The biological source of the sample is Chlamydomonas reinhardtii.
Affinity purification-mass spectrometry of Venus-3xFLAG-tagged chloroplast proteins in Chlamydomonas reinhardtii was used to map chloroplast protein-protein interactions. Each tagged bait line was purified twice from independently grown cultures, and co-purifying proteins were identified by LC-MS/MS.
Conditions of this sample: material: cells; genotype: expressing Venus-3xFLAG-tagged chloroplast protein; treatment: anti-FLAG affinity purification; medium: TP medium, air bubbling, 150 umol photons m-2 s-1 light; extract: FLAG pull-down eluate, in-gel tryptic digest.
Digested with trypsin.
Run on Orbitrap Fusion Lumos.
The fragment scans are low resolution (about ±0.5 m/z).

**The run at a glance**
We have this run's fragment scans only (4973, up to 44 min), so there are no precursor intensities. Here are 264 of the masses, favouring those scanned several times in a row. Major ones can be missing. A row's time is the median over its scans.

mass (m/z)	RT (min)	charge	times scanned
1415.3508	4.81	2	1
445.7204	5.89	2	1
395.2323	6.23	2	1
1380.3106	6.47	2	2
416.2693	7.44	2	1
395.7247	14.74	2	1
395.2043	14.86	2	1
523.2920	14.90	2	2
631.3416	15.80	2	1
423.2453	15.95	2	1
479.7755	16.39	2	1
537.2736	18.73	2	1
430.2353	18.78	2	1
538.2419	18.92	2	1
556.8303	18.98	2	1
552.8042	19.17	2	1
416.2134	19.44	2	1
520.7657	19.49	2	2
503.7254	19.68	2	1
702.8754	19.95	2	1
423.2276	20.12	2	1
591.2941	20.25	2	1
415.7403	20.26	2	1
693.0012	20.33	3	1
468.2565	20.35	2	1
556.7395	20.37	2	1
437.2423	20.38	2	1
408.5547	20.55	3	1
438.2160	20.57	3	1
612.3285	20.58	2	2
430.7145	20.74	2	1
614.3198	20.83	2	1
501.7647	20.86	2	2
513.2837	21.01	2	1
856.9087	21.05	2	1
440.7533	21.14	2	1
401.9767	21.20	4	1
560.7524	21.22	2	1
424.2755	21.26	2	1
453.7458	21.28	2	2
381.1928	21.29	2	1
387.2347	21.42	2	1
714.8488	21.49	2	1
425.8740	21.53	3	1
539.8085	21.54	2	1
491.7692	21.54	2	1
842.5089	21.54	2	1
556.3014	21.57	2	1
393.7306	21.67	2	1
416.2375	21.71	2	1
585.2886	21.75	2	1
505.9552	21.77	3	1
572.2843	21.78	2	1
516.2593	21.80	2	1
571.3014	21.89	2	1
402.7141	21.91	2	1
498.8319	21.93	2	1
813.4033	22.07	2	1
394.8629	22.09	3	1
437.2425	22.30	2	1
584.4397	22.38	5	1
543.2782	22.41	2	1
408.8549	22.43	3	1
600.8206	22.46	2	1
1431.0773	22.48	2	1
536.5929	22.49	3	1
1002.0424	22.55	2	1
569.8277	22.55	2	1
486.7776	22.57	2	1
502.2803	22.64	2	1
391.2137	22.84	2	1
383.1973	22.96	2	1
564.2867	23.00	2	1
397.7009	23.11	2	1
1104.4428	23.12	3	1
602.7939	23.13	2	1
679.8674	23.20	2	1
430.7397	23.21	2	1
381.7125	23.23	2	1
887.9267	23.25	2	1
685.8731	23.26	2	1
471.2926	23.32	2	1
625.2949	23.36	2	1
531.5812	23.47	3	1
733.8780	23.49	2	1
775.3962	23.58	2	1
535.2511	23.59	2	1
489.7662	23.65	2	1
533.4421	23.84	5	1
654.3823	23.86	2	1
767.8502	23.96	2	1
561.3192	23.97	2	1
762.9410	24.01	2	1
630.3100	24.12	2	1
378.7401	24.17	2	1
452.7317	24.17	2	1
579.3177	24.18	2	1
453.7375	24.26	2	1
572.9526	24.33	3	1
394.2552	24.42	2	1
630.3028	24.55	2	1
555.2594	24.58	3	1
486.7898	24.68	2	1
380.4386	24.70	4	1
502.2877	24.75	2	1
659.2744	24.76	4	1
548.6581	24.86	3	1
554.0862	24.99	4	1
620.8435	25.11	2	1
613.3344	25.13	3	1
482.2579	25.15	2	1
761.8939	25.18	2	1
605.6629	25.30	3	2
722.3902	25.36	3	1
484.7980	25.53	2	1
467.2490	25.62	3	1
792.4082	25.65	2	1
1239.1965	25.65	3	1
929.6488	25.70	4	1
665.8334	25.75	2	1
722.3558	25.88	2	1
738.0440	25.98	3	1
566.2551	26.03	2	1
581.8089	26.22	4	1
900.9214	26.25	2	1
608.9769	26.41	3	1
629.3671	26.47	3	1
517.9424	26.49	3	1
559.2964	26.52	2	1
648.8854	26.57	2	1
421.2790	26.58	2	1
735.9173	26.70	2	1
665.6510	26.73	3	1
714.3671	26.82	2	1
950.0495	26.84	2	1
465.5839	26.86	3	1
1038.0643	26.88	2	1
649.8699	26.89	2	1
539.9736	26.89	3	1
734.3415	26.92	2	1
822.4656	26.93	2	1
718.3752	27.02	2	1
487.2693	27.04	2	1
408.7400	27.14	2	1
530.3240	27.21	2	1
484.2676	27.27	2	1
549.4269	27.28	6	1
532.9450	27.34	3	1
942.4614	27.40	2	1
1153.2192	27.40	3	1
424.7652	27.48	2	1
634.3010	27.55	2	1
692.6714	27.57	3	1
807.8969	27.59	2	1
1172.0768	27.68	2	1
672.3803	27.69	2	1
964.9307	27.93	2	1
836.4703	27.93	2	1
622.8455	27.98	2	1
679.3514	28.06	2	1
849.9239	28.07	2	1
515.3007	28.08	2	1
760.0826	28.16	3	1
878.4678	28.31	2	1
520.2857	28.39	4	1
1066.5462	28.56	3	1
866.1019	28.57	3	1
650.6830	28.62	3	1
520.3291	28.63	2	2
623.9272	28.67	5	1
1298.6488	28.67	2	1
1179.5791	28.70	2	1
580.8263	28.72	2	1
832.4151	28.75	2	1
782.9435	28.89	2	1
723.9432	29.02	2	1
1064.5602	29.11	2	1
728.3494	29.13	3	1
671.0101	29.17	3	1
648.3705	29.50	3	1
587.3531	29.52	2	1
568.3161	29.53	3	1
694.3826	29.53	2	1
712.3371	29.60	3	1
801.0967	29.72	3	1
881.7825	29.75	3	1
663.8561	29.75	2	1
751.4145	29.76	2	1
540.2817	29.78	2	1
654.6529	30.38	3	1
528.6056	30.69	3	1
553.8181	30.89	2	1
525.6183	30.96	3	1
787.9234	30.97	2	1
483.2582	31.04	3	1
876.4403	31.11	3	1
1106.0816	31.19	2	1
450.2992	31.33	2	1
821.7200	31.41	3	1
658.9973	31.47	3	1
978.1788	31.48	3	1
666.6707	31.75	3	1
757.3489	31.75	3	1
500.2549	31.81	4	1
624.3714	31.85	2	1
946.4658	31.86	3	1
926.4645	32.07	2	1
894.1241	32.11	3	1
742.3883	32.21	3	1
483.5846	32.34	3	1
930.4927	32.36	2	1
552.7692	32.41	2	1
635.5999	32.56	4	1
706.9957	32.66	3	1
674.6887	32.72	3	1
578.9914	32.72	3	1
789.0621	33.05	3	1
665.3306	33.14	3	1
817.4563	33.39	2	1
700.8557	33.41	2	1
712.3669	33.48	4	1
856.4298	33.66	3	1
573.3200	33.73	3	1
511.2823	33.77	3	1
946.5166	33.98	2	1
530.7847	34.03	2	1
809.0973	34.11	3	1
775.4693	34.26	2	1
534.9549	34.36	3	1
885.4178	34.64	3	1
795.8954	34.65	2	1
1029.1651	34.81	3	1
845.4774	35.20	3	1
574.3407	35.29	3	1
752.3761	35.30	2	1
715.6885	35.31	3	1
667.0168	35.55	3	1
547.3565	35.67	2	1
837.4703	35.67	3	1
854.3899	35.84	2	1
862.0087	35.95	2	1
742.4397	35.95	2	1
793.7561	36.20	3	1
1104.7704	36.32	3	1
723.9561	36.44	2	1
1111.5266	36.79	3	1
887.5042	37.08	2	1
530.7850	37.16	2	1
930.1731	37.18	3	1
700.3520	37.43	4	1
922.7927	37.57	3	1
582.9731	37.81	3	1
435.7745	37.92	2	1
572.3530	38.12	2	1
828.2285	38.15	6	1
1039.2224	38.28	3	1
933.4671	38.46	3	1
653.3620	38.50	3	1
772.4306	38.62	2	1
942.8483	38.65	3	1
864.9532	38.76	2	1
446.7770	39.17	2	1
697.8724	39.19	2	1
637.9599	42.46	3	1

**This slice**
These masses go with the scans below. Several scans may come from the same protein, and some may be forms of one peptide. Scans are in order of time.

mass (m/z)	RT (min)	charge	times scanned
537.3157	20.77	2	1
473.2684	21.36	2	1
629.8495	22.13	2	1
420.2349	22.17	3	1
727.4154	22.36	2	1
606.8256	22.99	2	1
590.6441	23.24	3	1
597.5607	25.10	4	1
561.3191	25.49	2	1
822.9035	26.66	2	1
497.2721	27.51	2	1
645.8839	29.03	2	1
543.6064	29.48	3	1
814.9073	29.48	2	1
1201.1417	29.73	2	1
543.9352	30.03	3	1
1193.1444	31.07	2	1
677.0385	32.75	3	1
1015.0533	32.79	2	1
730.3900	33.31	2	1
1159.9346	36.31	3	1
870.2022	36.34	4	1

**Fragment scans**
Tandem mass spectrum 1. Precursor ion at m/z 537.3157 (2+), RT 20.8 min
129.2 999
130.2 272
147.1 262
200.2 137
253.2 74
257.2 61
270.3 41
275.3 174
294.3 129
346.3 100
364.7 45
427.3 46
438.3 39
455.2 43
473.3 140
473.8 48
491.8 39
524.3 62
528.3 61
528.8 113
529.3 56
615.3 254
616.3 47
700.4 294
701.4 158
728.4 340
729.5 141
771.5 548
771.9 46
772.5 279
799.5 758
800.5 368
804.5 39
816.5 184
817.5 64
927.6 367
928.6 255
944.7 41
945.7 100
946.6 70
What each peak is: 147.1 y1 | 275.3 y2 | 346.3 y3 | 804.5 y7 | 270.3 b2 | 615.3 b5 | 728.4 b6 | 799.5 b7 | 927.6 b8 | 129.2 y1-18 | 257.2 y2-18 | 253.2 b2-17 | 438.3 b4-17 | 427.3 a4 | 700.4 a6 | 771.5 a7 | 528.3 p-18^2 | 616.3 b5 isotope | 729.5 b6 isotope | 800.5 b7 isotope | 928.6 b8 isotope
Suggested sequence: IRNAC[Carbamidomethyl]LAKK
P(correct): 99%

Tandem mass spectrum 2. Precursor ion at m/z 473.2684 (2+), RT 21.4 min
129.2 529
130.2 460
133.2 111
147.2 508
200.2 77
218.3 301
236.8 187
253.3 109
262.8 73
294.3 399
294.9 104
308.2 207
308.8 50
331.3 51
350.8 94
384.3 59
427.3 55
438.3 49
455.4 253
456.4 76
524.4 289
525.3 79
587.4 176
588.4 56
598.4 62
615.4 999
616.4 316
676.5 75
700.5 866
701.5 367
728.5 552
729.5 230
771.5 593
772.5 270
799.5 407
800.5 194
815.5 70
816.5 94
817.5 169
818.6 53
Against scan 1, the neutral mass is about 128.09 Da lighter. The peaks in common include that scan's b5, b6, b7 and y1. Shifted by that mass: that scan's y3 to 218.3 (y2 here), y7 to 676.5 (y6 here).
What each peak is: 147.2 y1 | 218.3 y2 | 331.3 y3 | 676.5 y6 | 384.3 b3 | 455.4 b4 | 615.4 b5 | 308.2 b5^2 | 728.5 b6 | 799.5 b7 | 129.2 y1-18 | 200.2 y2-18 | 815.5 y7-17 | 253.3 b2-17 | 438.3 b4-17 | 598.4 b5-17 | 427.3 a4 | 587.4 a5 | 456.4 b4 isotope | 616.4 b5 isotope | 729.5 b6 isotope | 800.5 b7 isotope
Suggested sequence: IRNAC[Carbamidomethyl]LAK
P(correct): 99%

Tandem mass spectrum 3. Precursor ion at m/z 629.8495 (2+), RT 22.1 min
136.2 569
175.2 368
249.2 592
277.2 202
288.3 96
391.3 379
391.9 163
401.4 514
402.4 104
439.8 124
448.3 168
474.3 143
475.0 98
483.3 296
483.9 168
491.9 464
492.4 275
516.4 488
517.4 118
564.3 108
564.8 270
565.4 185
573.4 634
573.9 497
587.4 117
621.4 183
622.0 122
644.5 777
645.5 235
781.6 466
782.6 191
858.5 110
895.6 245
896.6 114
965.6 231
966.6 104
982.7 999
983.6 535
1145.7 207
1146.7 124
What each peak is: 175.2 y1 | 288.3 y2 | 401.4 y3 | 516.4 y4 | 644.5 y5 | 781.6 y6 | 391.3 y6^2 | 895.6 y7 | 448.3 y7^2 | 982.7 y8 | 491.9 y8^2 | 1145.7 y9 | 573.4 y9^2 | 277.2 b2 | 858.5 b7 | 965.6 y8-17 | 249.2 a2 | 587.4 a5 | 136.2 imm Y | 402.4 y3 isotope | 517.4 y4 isotope | 645.5 y5 isotope | 782.6 y6 isotope | 896.6 y7 isotope | 966.6 y8-17 isotope | 983.6 y8 isotope | 1146.7 y9 isotope
Suggested sequence: IYSNHKDILR
P(correct): 99%

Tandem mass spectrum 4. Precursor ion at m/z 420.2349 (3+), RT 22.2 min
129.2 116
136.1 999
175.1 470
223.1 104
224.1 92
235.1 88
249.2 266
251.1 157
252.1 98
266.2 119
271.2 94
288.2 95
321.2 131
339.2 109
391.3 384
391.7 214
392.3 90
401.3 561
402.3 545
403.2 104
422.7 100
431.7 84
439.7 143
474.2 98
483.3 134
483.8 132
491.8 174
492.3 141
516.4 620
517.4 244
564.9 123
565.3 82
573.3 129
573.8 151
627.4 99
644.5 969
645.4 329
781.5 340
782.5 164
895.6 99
The same neutral mass as scan 3, at another charge and at about the same time. Shared peaks include scan 3's y3, y4, y5, y6, y6^2, y7, y8^2 and y9^2.
What each peak is: 175.1 y1 | 288.2 y2 | 401.3 y3 | 516.4 y4 | 644.5 y5 | 781.5 y6 | 391.3 y6^2 | 895.6 y7 | 491.8 y8^2 | 573.8 y9^2 | 271.2 y2-17 | 627.4 y5-17 | 249.2 a2 | 136.1 imm Y | 517.4 y4 isotope | 645.4 y5 isotope | 782.5 y6 isotope
Suggested sequence: IYSNHKDILR
P(correct): 99%

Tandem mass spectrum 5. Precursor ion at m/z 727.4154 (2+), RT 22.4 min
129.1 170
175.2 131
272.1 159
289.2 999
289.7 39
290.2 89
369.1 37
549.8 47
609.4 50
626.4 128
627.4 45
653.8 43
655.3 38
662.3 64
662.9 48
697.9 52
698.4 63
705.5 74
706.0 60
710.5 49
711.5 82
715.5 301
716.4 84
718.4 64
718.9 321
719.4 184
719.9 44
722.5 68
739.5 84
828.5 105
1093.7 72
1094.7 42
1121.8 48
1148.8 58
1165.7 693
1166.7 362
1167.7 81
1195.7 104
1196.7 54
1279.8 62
What each peak is: 175.2 y1 | 289.2 y2 | 715.5 y6 | 828.5 y7 | 549.8 y9^2 | 626.4 b5 | 739.5 b6 | 1165.7 b10 | 1279.8 b11 | 272.1 y2-17 | 698.4 y6-17 | 1195.7 y10-17 | 609.4 b5-17 | 722.5 b6-17 | 1148.8 b10-17 | 711.5 a6 | 718.4 p-18^2 | 627.4 b5 isotope | 716.4 y6 isotope | 1166.7 b10 isotope | 1196.7 y10-17 isotope
Suggested sequence: IKNNRIPLTDNR
P(correct): 90%

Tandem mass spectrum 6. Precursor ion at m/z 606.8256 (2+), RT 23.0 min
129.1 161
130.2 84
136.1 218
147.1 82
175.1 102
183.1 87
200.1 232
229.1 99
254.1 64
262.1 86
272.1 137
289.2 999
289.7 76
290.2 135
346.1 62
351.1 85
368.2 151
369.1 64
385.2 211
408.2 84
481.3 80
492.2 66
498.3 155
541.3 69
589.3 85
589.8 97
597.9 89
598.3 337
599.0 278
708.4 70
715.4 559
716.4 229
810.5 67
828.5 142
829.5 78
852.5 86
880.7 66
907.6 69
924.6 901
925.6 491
Compared with scan 5, the neutral mass is about 241.18 Da lighter. The peaks in common include that scan's y1, y2, y6 and y7. Shifted by that mass: scan 5's b5 to 385.2 (b3 here), b6 to 498.3 (b4 here), b10 to 924.6 (b8 here).
What each peak is: 175.1 y1 | 289.2 y2 | 715.4 y6 | 828.5 y7 | 229.1 b2 | 385.2 b3 | 498.3 b4 | 708.4 b6 | 924.6 b8 | 272.1 y2-17 | 810.5 y7-18 | 368.2 b3-17 | 481.3 b4-17 | 907.6 b8-17 | 597.9 p-18^2 | 716.4 y6 isotope | 829.5 y7 isotope | 925.6 b8 isotope
Suggested sequence: NNRIPLTDNR
P(correct): 99%

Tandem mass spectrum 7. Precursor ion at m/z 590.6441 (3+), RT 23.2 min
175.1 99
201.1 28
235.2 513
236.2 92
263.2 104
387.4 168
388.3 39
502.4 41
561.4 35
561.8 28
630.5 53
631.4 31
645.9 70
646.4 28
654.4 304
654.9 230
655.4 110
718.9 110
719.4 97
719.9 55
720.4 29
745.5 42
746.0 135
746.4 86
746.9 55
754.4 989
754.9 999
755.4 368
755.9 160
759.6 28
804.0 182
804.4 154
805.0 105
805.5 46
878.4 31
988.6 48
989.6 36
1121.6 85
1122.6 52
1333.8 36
What each peak is: 175.1 y1 | 387.4 y3 | 502.4 y4 | 630.5 y5 | 759.6 y6 | 988.6 y8 | 654.4 y10^2 | 718.9 y11^2 | 754.4 y12^2 | 804.0 y13^2 | 263.2 b2 | 745.5 y12-18^2 | 561.8 b9-18^2 | 235.2 a2 | 388.3 y3 isotope | 989.6 y8 isotope
Suggested sequence: YVAEYRTQEKDIVR
P(correct): 99%

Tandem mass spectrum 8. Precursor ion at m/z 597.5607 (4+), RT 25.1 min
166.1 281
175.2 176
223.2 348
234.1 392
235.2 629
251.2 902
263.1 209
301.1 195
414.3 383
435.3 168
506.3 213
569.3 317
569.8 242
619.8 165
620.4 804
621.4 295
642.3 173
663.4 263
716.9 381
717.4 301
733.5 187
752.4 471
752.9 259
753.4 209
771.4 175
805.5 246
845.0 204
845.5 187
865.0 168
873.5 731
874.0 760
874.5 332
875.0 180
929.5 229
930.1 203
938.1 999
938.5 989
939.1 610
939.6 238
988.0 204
What each peak is: 175.2 y1 | 435.3 y3 | 506.3 y4 | 620.4 y5 | 733.5 y6 | 716.9 y12^2 | 752.4 y13^2 | 845.0 y15^2 | 873.5 y16^2 | 938.1 y17^2 | 251.2 b2 | 414.3 b3 | 642.3 b5 | 223.2 a2 | 621.4 y5 isotope
Suggested sequence: LHYVEGGQAGNREDKINAFIR
P(correct): 99%

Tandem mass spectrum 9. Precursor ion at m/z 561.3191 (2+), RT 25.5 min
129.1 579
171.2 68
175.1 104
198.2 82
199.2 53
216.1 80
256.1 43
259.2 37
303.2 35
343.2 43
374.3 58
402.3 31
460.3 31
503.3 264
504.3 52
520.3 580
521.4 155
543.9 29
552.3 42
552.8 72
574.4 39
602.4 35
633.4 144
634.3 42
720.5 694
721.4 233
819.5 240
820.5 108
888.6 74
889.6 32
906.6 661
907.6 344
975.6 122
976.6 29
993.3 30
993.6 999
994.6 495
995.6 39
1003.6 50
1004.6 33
What each peak is: 175.1 y1 | 520.3 y4 | 633.4 y5 | 720.5 y6 | 819.5 y7 | 906.6 y8 | 993.6 y9 | 216.1 b2 | 303.2 b3 | 402.3 b4 | 602.4 b6 | 259.2 y2-17 | 503.3 y4-17 | 888.6 y8-18 | 975.6 y9-18 | 198.2 b2-18 | 374.3 a4 | 574.4 a6 | 552.3 p-18^2 | 504.3 y4-17 isotope | 521.4 y4 isotope | 634.3 y5 isotope | 721.4 y6 isotope | 820.5 y7 isotope | 907.6 y8 isotope | 994.6 y9 isotope
Suggested sequence: KSSVSIPFTR
P(correct): 99%

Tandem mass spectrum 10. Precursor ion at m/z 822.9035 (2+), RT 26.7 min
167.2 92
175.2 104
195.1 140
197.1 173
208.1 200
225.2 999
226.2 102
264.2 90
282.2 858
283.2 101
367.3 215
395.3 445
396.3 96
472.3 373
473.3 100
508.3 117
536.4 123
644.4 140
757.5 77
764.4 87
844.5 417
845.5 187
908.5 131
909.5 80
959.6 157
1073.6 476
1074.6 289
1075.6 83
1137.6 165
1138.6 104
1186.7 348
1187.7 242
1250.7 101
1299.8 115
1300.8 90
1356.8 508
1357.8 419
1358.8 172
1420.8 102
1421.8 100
What each peak is: 175.2 y1 | 536.4 y4 | 908.5 y8 | 1137.6 y10 | 1250.7 y11 | 1420.8 y13 | 225.2 b2 | 282.2 b3 | 395.3 b4 | 508.3 b5 | 208.1 b2-17 | 264.2 b3-18 | 197.1 a2 | 367.3 a4 | 396.3 b4 isotope | 909.5 y8 isotope | 1138.6 y10 isotope | 1421.8 y13 isotope
Suggested sequence: SHGLINDSIGDM[Oxidation]LTR
P(correct): 99%

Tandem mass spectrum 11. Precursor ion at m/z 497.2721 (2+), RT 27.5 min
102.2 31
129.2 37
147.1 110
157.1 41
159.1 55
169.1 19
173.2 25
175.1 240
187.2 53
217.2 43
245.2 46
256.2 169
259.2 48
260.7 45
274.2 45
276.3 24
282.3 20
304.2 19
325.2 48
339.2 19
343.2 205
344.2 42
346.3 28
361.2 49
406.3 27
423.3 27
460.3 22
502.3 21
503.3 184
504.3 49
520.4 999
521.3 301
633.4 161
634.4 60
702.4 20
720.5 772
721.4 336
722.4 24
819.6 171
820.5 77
Against scan 9, the neutral mass is about 128.09 Da lighter. The peaks in common include that scan's y4, y5, y6 and y7. Shifted by that mass: that scan's b4 to 274.2 (b3 here).
What each peak is: 276.3 y2 | 423.3 y3 | 520.4 y4 | 260.7 y4^2 | 633.4 y5 | 720.5 y6 | 819.6 y7 | 274.2 b3 | 361.2 b4 | 259.2 y2-17 | 406.3 y3-17 | 502.3 y4-18 | 503.3 y4-17 | 702.4 y6-18 | 256.2 b3-18 | 343.2 b4-18 | 147.1 a2 | 175.1 b2 or y1 | 504.3 y4-17 isotope | 521.3 y4 isotope | 634.4 y5 isotope | 721.4 y6 isotope | 820.5 y7 isotope
Suggested sequence: SSVSIPFTR
P(correct): 99%

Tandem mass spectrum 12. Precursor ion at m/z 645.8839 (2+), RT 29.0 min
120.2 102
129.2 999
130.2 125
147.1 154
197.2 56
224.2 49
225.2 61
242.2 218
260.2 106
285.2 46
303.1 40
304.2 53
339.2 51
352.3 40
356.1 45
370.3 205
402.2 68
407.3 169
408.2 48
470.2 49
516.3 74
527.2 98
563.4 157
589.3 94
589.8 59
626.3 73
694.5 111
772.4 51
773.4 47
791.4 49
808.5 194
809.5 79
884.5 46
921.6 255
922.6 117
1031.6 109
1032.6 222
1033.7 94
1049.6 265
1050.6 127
What each peak is: 147.1 y1 | 260.2 y2 | 407.3 y3 | 563.4 y5 | 694.5 y6 | 808.5 y7 | 921.6 y8 | 1049.6 y9 | 589.3 y10^2 | 242.2 b2 | 370.3 b3 | 884.5 b8 | 1031.6 b9 | 129.2 y1-18 | 791.4 y7-17 | 1032.6 y9-17 | 224.2 b2-18 | 225.2 b2-17 | 352.3 b3-18 | 120.2 imm F | 408.2 y3 isotope | 809.5 y7 isotope | 922.6 y8 isotope | 1033.7 y9-17 isotope | 1050.6 y9 isotope
Suggested sequence: LKQLNMGVFLK
P(correct): 99%

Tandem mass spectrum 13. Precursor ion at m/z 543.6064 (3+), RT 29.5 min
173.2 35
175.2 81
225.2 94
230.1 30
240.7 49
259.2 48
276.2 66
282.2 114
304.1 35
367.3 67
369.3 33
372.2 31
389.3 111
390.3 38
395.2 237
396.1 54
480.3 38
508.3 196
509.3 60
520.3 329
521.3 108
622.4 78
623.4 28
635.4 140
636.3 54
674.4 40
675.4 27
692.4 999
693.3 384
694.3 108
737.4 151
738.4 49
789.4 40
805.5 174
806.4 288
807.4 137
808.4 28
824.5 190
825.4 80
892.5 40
Compared with scan 10, the neutral mass is about 16.00 Da lighter. The peaks in common include that scan's b2, b3, b4, b5 and y1. Shifted by that mass: that scan's y4 to 520.3, y8 to 892.5.
What each peak is: 175.2 y1 | 276.2 y2 | 389.3 y3 | 520.3 y4 | 635.4 y5 | 692.4 y6 | 805.5 y7 | 892.5 y8 | 225.2 b2 | 282.2 b3 | 395.2 b4 | 508.3 b5 | 622.4 b6 | 737.4 b7 | 369.3 b7^2 | 824.5 b8 | 259.2 y2-17 | 372.2 y3-17 | 806.4 b8-18 | 367.3 a4 | 480.3 a5 | 390.3 y3 isotope | 396.1 b4 isotope | 509.3 b5 isotope | 521.3 y4 isotope | 623.4 b6 isotope | 636.3 y5 isotope | 693.3 y6 isotope | 738.4 b7 isotope | 807.4 b8-18 isotope | 825.4 b8 isotope
Suggested sequence: SHGLINDSIGDMLTR
P(correct): 99%

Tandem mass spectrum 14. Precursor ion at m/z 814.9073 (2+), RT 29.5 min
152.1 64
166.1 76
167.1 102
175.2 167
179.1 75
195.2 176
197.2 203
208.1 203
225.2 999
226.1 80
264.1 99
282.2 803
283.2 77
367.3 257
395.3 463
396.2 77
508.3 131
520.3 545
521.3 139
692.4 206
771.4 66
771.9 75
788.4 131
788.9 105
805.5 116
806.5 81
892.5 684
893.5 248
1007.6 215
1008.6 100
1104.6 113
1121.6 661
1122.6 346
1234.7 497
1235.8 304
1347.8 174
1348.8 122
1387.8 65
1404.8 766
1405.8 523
Same neutral mass as scan 13, at another charge and at about the same time. The peaks in common include that scan's b3, b4, b5, y1, y4, y6, y7 and y8.
What each peak is: 175.2 y1 | 520.3 y4 | 692.4 y6 | 805.5 y7 | 892.5 y8 | 1007.6 y9 | 1121.6 y10 | 1234.7 y11 | 1347.8 y12 | 1404.8 y13 | 771.9 y14^2 | 225.2 b2 | 282.2 b3 | 395.3 b4 | 508.3 b5 | 788.4 y7-17 | 1104.6 y10-17 | 1387.8 y13-17 | 208.1 b2-17 | 264.1 b3-18 | 197.2 a2 | 367.3 a4 | 396.2 b4 isotope | 521.3 y4 isotope | 893.5 y8 isotope | 1008.6 y9 isotope | 1122.6 y10 isotope | 1235.8 y11 isotope | 1348.8 y12 isotope | 1405.8 y13 isotope
Suggested sequence: SHGLINDSIGDMLTR
P(correct): 99%

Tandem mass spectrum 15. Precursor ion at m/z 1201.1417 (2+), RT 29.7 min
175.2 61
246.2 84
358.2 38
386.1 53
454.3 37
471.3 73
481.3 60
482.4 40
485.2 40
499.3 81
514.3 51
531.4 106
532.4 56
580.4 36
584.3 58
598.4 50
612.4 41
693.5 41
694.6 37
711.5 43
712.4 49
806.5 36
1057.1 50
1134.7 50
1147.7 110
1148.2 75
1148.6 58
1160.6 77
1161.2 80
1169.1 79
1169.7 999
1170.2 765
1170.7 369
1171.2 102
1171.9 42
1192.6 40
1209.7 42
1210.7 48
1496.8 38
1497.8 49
What each peak is: 175.2 y1 | 246.2 y2 | 531.4 y4 | 499.3 b6 | 612.4 b7 | 711.5 b8 | 358.2 y3-17 | 514.3 y4-17 | 481.3 b6-18 | 693.5 b8-18 | 806.5 b9-18 | 471.3 a6 | 584.3 a7
Suggested sequence: ILGGTGIVIVSTPEGLM[Oxidation]TDREAR
P(correct): 90%

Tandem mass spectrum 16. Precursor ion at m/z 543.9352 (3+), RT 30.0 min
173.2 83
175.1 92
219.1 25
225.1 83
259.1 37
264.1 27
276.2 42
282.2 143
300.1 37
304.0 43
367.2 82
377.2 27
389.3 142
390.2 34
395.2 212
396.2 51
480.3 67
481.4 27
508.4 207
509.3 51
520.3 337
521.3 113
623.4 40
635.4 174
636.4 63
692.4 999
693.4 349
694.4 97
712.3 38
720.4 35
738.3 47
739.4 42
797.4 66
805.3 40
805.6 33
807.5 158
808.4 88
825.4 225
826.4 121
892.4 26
Compared with scan 14, this peptide measures about 0.98 Da heavier. The peaks in common include that scan's b3, b4, b5, y1, y4, y6, y7 and y8.
What each peak is: 175.1 y1 | 276.2 y2 | 389.3 y3 | 520.3 y4 | 635.4 y5 | 692.4 y6 | 805.3 y7 | 892.4 y8 | 225.1 b2 | 282.2 b3 | 395.2 b4 | 508.4 b5 | 623.4 b6 | 738.3 b7 | 825.4 b8 | 259.1 y2-17 | 264.1 b3-18 | 377.2 b4-18 | 720.4 b7-18 | 807.5 b8-18 | 367.2 a4 | 480.3 a5 | 390.2 y3 isotope | 396.2 b4 isotope | 509.3 b5 isotope | 521.3 y4 isotope | 636.4 y5 isotope | 693.4 y6 isotope | 808.4 b8-18 isotope | 826.4 b8 isotope
Suggested sequence: SHGLIN[Deamidated]DSIGDMLTR
P(correct): 95%

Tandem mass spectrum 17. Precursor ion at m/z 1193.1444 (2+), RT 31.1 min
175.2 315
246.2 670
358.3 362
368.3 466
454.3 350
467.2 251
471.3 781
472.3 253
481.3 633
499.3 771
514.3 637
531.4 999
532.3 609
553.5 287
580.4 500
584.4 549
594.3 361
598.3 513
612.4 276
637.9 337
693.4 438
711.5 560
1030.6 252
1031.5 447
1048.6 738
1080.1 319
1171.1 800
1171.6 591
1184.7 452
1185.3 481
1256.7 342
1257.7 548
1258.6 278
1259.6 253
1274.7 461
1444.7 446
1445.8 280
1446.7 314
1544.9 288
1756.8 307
Compared with scan 15, the neutral mass is about 15.99 Da lighter. The peaks in common include that scan's b6, b7, b8, y1, y2 and y4.
What each peak is: 175.2 y1 | 246.2 y2 | 531.4 y4 | 1048.6 y9 | 1274.7 y11 | 637.9 y11^2 | 1080.1 y21^2 | 499.3 b6 | 612.4 b7 | 711.5 b8 | 514.3 y4-17 | 1030.6 y9-18 | 1031.5 y9-17 | 1544.9 y14-17 | 481.3 b6-18 | 693.4 b8-18 | 471.3 a6 | 584.4 a7
Suggested sequence: ILGGTGIVIVSTPEGLMTDREAR
P(correct): 90%

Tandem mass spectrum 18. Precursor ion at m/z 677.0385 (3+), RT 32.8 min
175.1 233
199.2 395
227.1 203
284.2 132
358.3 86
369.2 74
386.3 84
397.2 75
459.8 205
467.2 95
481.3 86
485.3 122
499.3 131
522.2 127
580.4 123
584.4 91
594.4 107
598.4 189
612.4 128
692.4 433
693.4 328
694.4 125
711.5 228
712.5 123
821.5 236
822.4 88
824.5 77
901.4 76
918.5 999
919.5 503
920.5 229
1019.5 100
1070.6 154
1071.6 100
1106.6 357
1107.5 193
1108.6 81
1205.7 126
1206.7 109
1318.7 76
Compared with scan 17, the neutral mass is about 356.18 Da lighter. Shared peaks include scan 17's b6, b7, b8 and y1. Moved by the same mass, divided by the ion's charge: that scan's y9 to 692.4 (y6 here), y11 to 918.5 (y8 here), y11^2 to 459.8 (y8^2 here).
What each peak is: 175.1 y1 | 522.2 y4 | 692.4 y6 | 821.5 y7 | 918.5 y8 | 459.8 y8^2 | 1019.5 y9 | 1106.6 y10 | 1205.7 y11 | 1318.7 y12 | 227.1 b2 | 284.2 b3 | 499.3 b6 | 612.4 b7 | 711.5 b8 | 824.5 b9 | 901.4 y8-17 | 481.3 b6-18 | 199.2 a2 | 584.4 a7 | 594.4 b7-18 or y11-18^2 | 712.5 b8 isotope | 822.4 y7 isotope | 919.5 y8 isotope | 1107.5 y10 isotope | 1206.7 y11 isotope
Suggested sequence: ILGGTGIVIVSTPEGLMTDR
P(correct): 99%

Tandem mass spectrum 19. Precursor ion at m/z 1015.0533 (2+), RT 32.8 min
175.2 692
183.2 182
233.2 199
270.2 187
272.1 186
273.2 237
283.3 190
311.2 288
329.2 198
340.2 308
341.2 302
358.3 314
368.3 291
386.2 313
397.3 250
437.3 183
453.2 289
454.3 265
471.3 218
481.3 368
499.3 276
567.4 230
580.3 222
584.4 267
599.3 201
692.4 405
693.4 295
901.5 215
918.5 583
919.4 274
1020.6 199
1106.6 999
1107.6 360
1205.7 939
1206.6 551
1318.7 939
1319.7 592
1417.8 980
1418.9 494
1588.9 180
Same neutral mass as scan 18, at another charge and at about the same time. Recurring here: that scan's b6, y1, y6, y8, y10, y11 and y12.
What each peak is: 175.2 y1 | 692.4 y6 | 918.5 y8 | 1106.6 y10 | 1205.7 y11 | 1318.7 y12 | 1417.8 y13 | 499.3 b6 | 272.1 y2-18 | 273.2 y2-17 | 901.5 y8-17 | 481.3 b6-18 | 471.3 a6 | 584.4 a7 | 919.4 y8 isotope | 1107.6 y10 isotope | 1206.6 y11 isotope | 1319.7 y12 isotope | 1418.9 y13 isotope
Suggested sequence: ILGGTGIVIVSTPEGLMTDR
P(correct): 99%

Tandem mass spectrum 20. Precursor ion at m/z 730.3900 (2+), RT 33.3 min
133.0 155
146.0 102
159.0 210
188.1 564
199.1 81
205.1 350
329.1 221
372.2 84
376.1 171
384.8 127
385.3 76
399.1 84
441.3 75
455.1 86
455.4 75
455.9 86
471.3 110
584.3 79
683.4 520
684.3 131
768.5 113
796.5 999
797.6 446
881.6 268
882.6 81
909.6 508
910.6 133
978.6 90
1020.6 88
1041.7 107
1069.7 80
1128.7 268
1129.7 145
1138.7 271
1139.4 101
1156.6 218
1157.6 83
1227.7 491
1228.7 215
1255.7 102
What each peak is: 205.1 y1 | 1020.6 y9 | 683.4 b7 | 796.5 b8 | 909.6 b9 | 455.4 b9^2 | 1069.7 b10 | 1156.6 b11 | 1255.7 b12 | 1138.7 b11-18 | 768.5 a8 | 881.6 a9 | 1041.7 a10 | 1227.7 a12 | 159.0 imm W | 684.3 b7 isotope | 797.6 b8 isotope | 910.6 b9 isotope | 1157.6 b11 isotope
Suggested sequence: LRGIGGELLC[Carbamidomethyl]SVW
P(correct): 99%

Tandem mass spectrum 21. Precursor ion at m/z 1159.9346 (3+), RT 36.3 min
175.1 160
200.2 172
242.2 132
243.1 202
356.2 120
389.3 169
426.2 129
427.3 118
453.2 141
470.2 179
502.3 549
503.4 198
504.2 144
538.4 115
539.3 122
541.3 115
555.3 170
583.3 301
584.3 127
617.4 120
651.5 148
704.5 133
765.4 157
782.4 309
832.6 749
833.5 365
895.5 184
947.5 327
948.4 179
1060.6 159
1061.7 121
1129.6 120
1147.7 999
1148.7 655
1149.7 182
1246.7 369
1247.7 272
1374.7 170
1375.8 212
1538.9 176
What each peak is: 175.1 y1 | 389.3 y3 | 502.3 y4 | 617.4 y5 | 832.6 y7 | 947.5 y8 | 1060.6 y9 | 1147.7 y10 | 1246.7 y11 | 1374.7 y12 | 356.2 b3 | 470.2 b4 | 583.3 b5 | 782.4 b7 | 895.5 b8 | 1129.6 y10-18 | 453.2 b4-17 | 765.4 b7-17 | 200.2 a2 | 555.3 a5 | 503.4 y4 isotope | 584.3 b5 isotope | 833.5 y7 isotope | 948.4 y8 isotope | 1061.7 y9 isotope | 1148.7 y10 isotope
Suggested sequence: LNQNIAQILEQEGFIQTYQVSLDSQDLTIR
P(correct): 99%

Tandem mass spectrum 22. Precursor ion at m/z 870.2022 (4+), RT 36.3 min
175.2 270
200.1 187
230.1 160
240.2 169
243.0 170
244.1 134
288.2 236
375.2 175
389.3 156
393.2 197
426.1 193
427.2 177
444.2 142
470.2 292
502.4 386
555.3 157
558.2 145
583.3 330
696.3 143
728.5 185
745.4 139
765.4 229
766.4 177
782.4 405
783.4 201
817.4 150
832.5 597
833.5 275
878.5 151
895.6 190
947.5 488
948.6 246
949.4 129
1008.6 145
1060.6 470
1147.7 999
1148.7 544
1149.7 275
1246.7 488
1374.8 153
Same neutral mass as scan 21, in a different charge state and at about the same time. Shared peaks include that scan's y3, y4, y7, y8, y9, y10, y11 and y12.
What each peak is: 175.2 y1 | 288.2 y2 | 389.3 y3 | 502.4 y4 | 745.4 y6 | 832.5 y7 | 947.5 y8 | 1060.6 y9 | 1147.7 y10 | 1246.7 y11 | 1374.8 y12 | 470.2 b4 | 583.3 b5 | 782.4 b7 | 895.6 b8 | 1008.6 b9 | 728.5 y6-17 | 765.4 b7-17 | 878.5 b8-17 | 200.1 a2 | 783.4 b7 isotope | 833.5 y7 isotope | 948.6 y8 isotope | 1148.7 y10 isotope
Suggested sequence: LNQNIAQILEQEGFIQTYQVSLDSQDLTIR
P(correct): 99%

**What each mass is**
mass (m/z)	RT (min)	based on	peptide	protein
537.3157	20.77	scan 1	IRNAC[Carbamidomethyl]LAKK	rps8
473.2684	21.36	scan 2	IRNAC[Carbamidomethyl]LAK	rps8
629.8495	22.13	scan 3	IYSNHKDILR	rps8
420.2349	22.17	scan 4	IYSNHKDILR	rps8
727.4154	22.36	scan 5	IKNNRIPLTDNR	60S ribosomal protein L7 (A0A2K3D598)
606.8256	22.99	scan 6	NNRIPLTDNR	60S ribosomal protein L7 (A0A2K3D598)
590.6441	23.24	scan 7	YVAEYRTQEKDIVR	60S ribosomal protein L7 (A0A2K3D598)
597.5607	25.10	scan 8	LHYVEGGQAGNREDKINAFIR	60S ribosomal protein L7 (A0A2K3D598)
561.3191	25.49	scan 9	KSSVSIPFTR	rps8
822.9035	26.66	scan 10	SHGLINDSIGDM[Oxidation]LTR	rps8
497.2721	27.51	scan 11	SSVSIPFTR	rps8
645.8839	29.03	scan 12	LKQLNMGVFLK	60S ribosomal protein L7 (A0A2K3D598)
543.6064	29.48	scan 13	SHGLINDSIGDMLTR	rps8
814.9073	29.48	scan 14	SHGLINDSIGDMLTR	rps8
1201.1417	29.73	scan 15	ILGGTGIVIVSTPEGLM[Oxidation]TDREAR	rps8
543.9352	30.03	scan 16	SHGLIN[Deamidated]DSIGDMLTR	rps8
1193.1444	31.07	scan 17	ILGGTGIVIVSTPEGLMTDREAR	rps8
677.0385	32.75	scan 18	ILGGTGIVIVSTPEGLMTDR	rps8
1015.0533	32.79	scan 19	ILGGTGIVIVSTPEGLMTDR	rps8
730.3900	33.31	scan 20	LRGIGGELLC[Carbamidomethyl]SVW	rps8
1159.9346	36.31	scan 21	LNQNIAQILEQEGFIQTYQVSLDSQDLTIR	rps8
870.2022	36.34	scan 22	LNQNIAQILEQEGFIQTYQVSLDSQDLTIR	rps8

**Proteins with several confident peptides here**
- Scans 1, 2, 3, 4, 9, 10, 11, 13, 14, 15, 16, 17, 18, 19, 20, 21 and 22: 10 peptides of Small ribosomal subunit protein uS8c (rps8, P59775). These scans cover residues 3-65 and 96-141 of its 141 residues.
- Scans 5, 6, 7, 8 and 12: 5 peptides of 60S ribosomal protein L7 (CHLRE_12g537800v5, A0A2K3D598). These scans cover residues 48-61, 105-115, 153-164 and 216-236 of its 239 residues.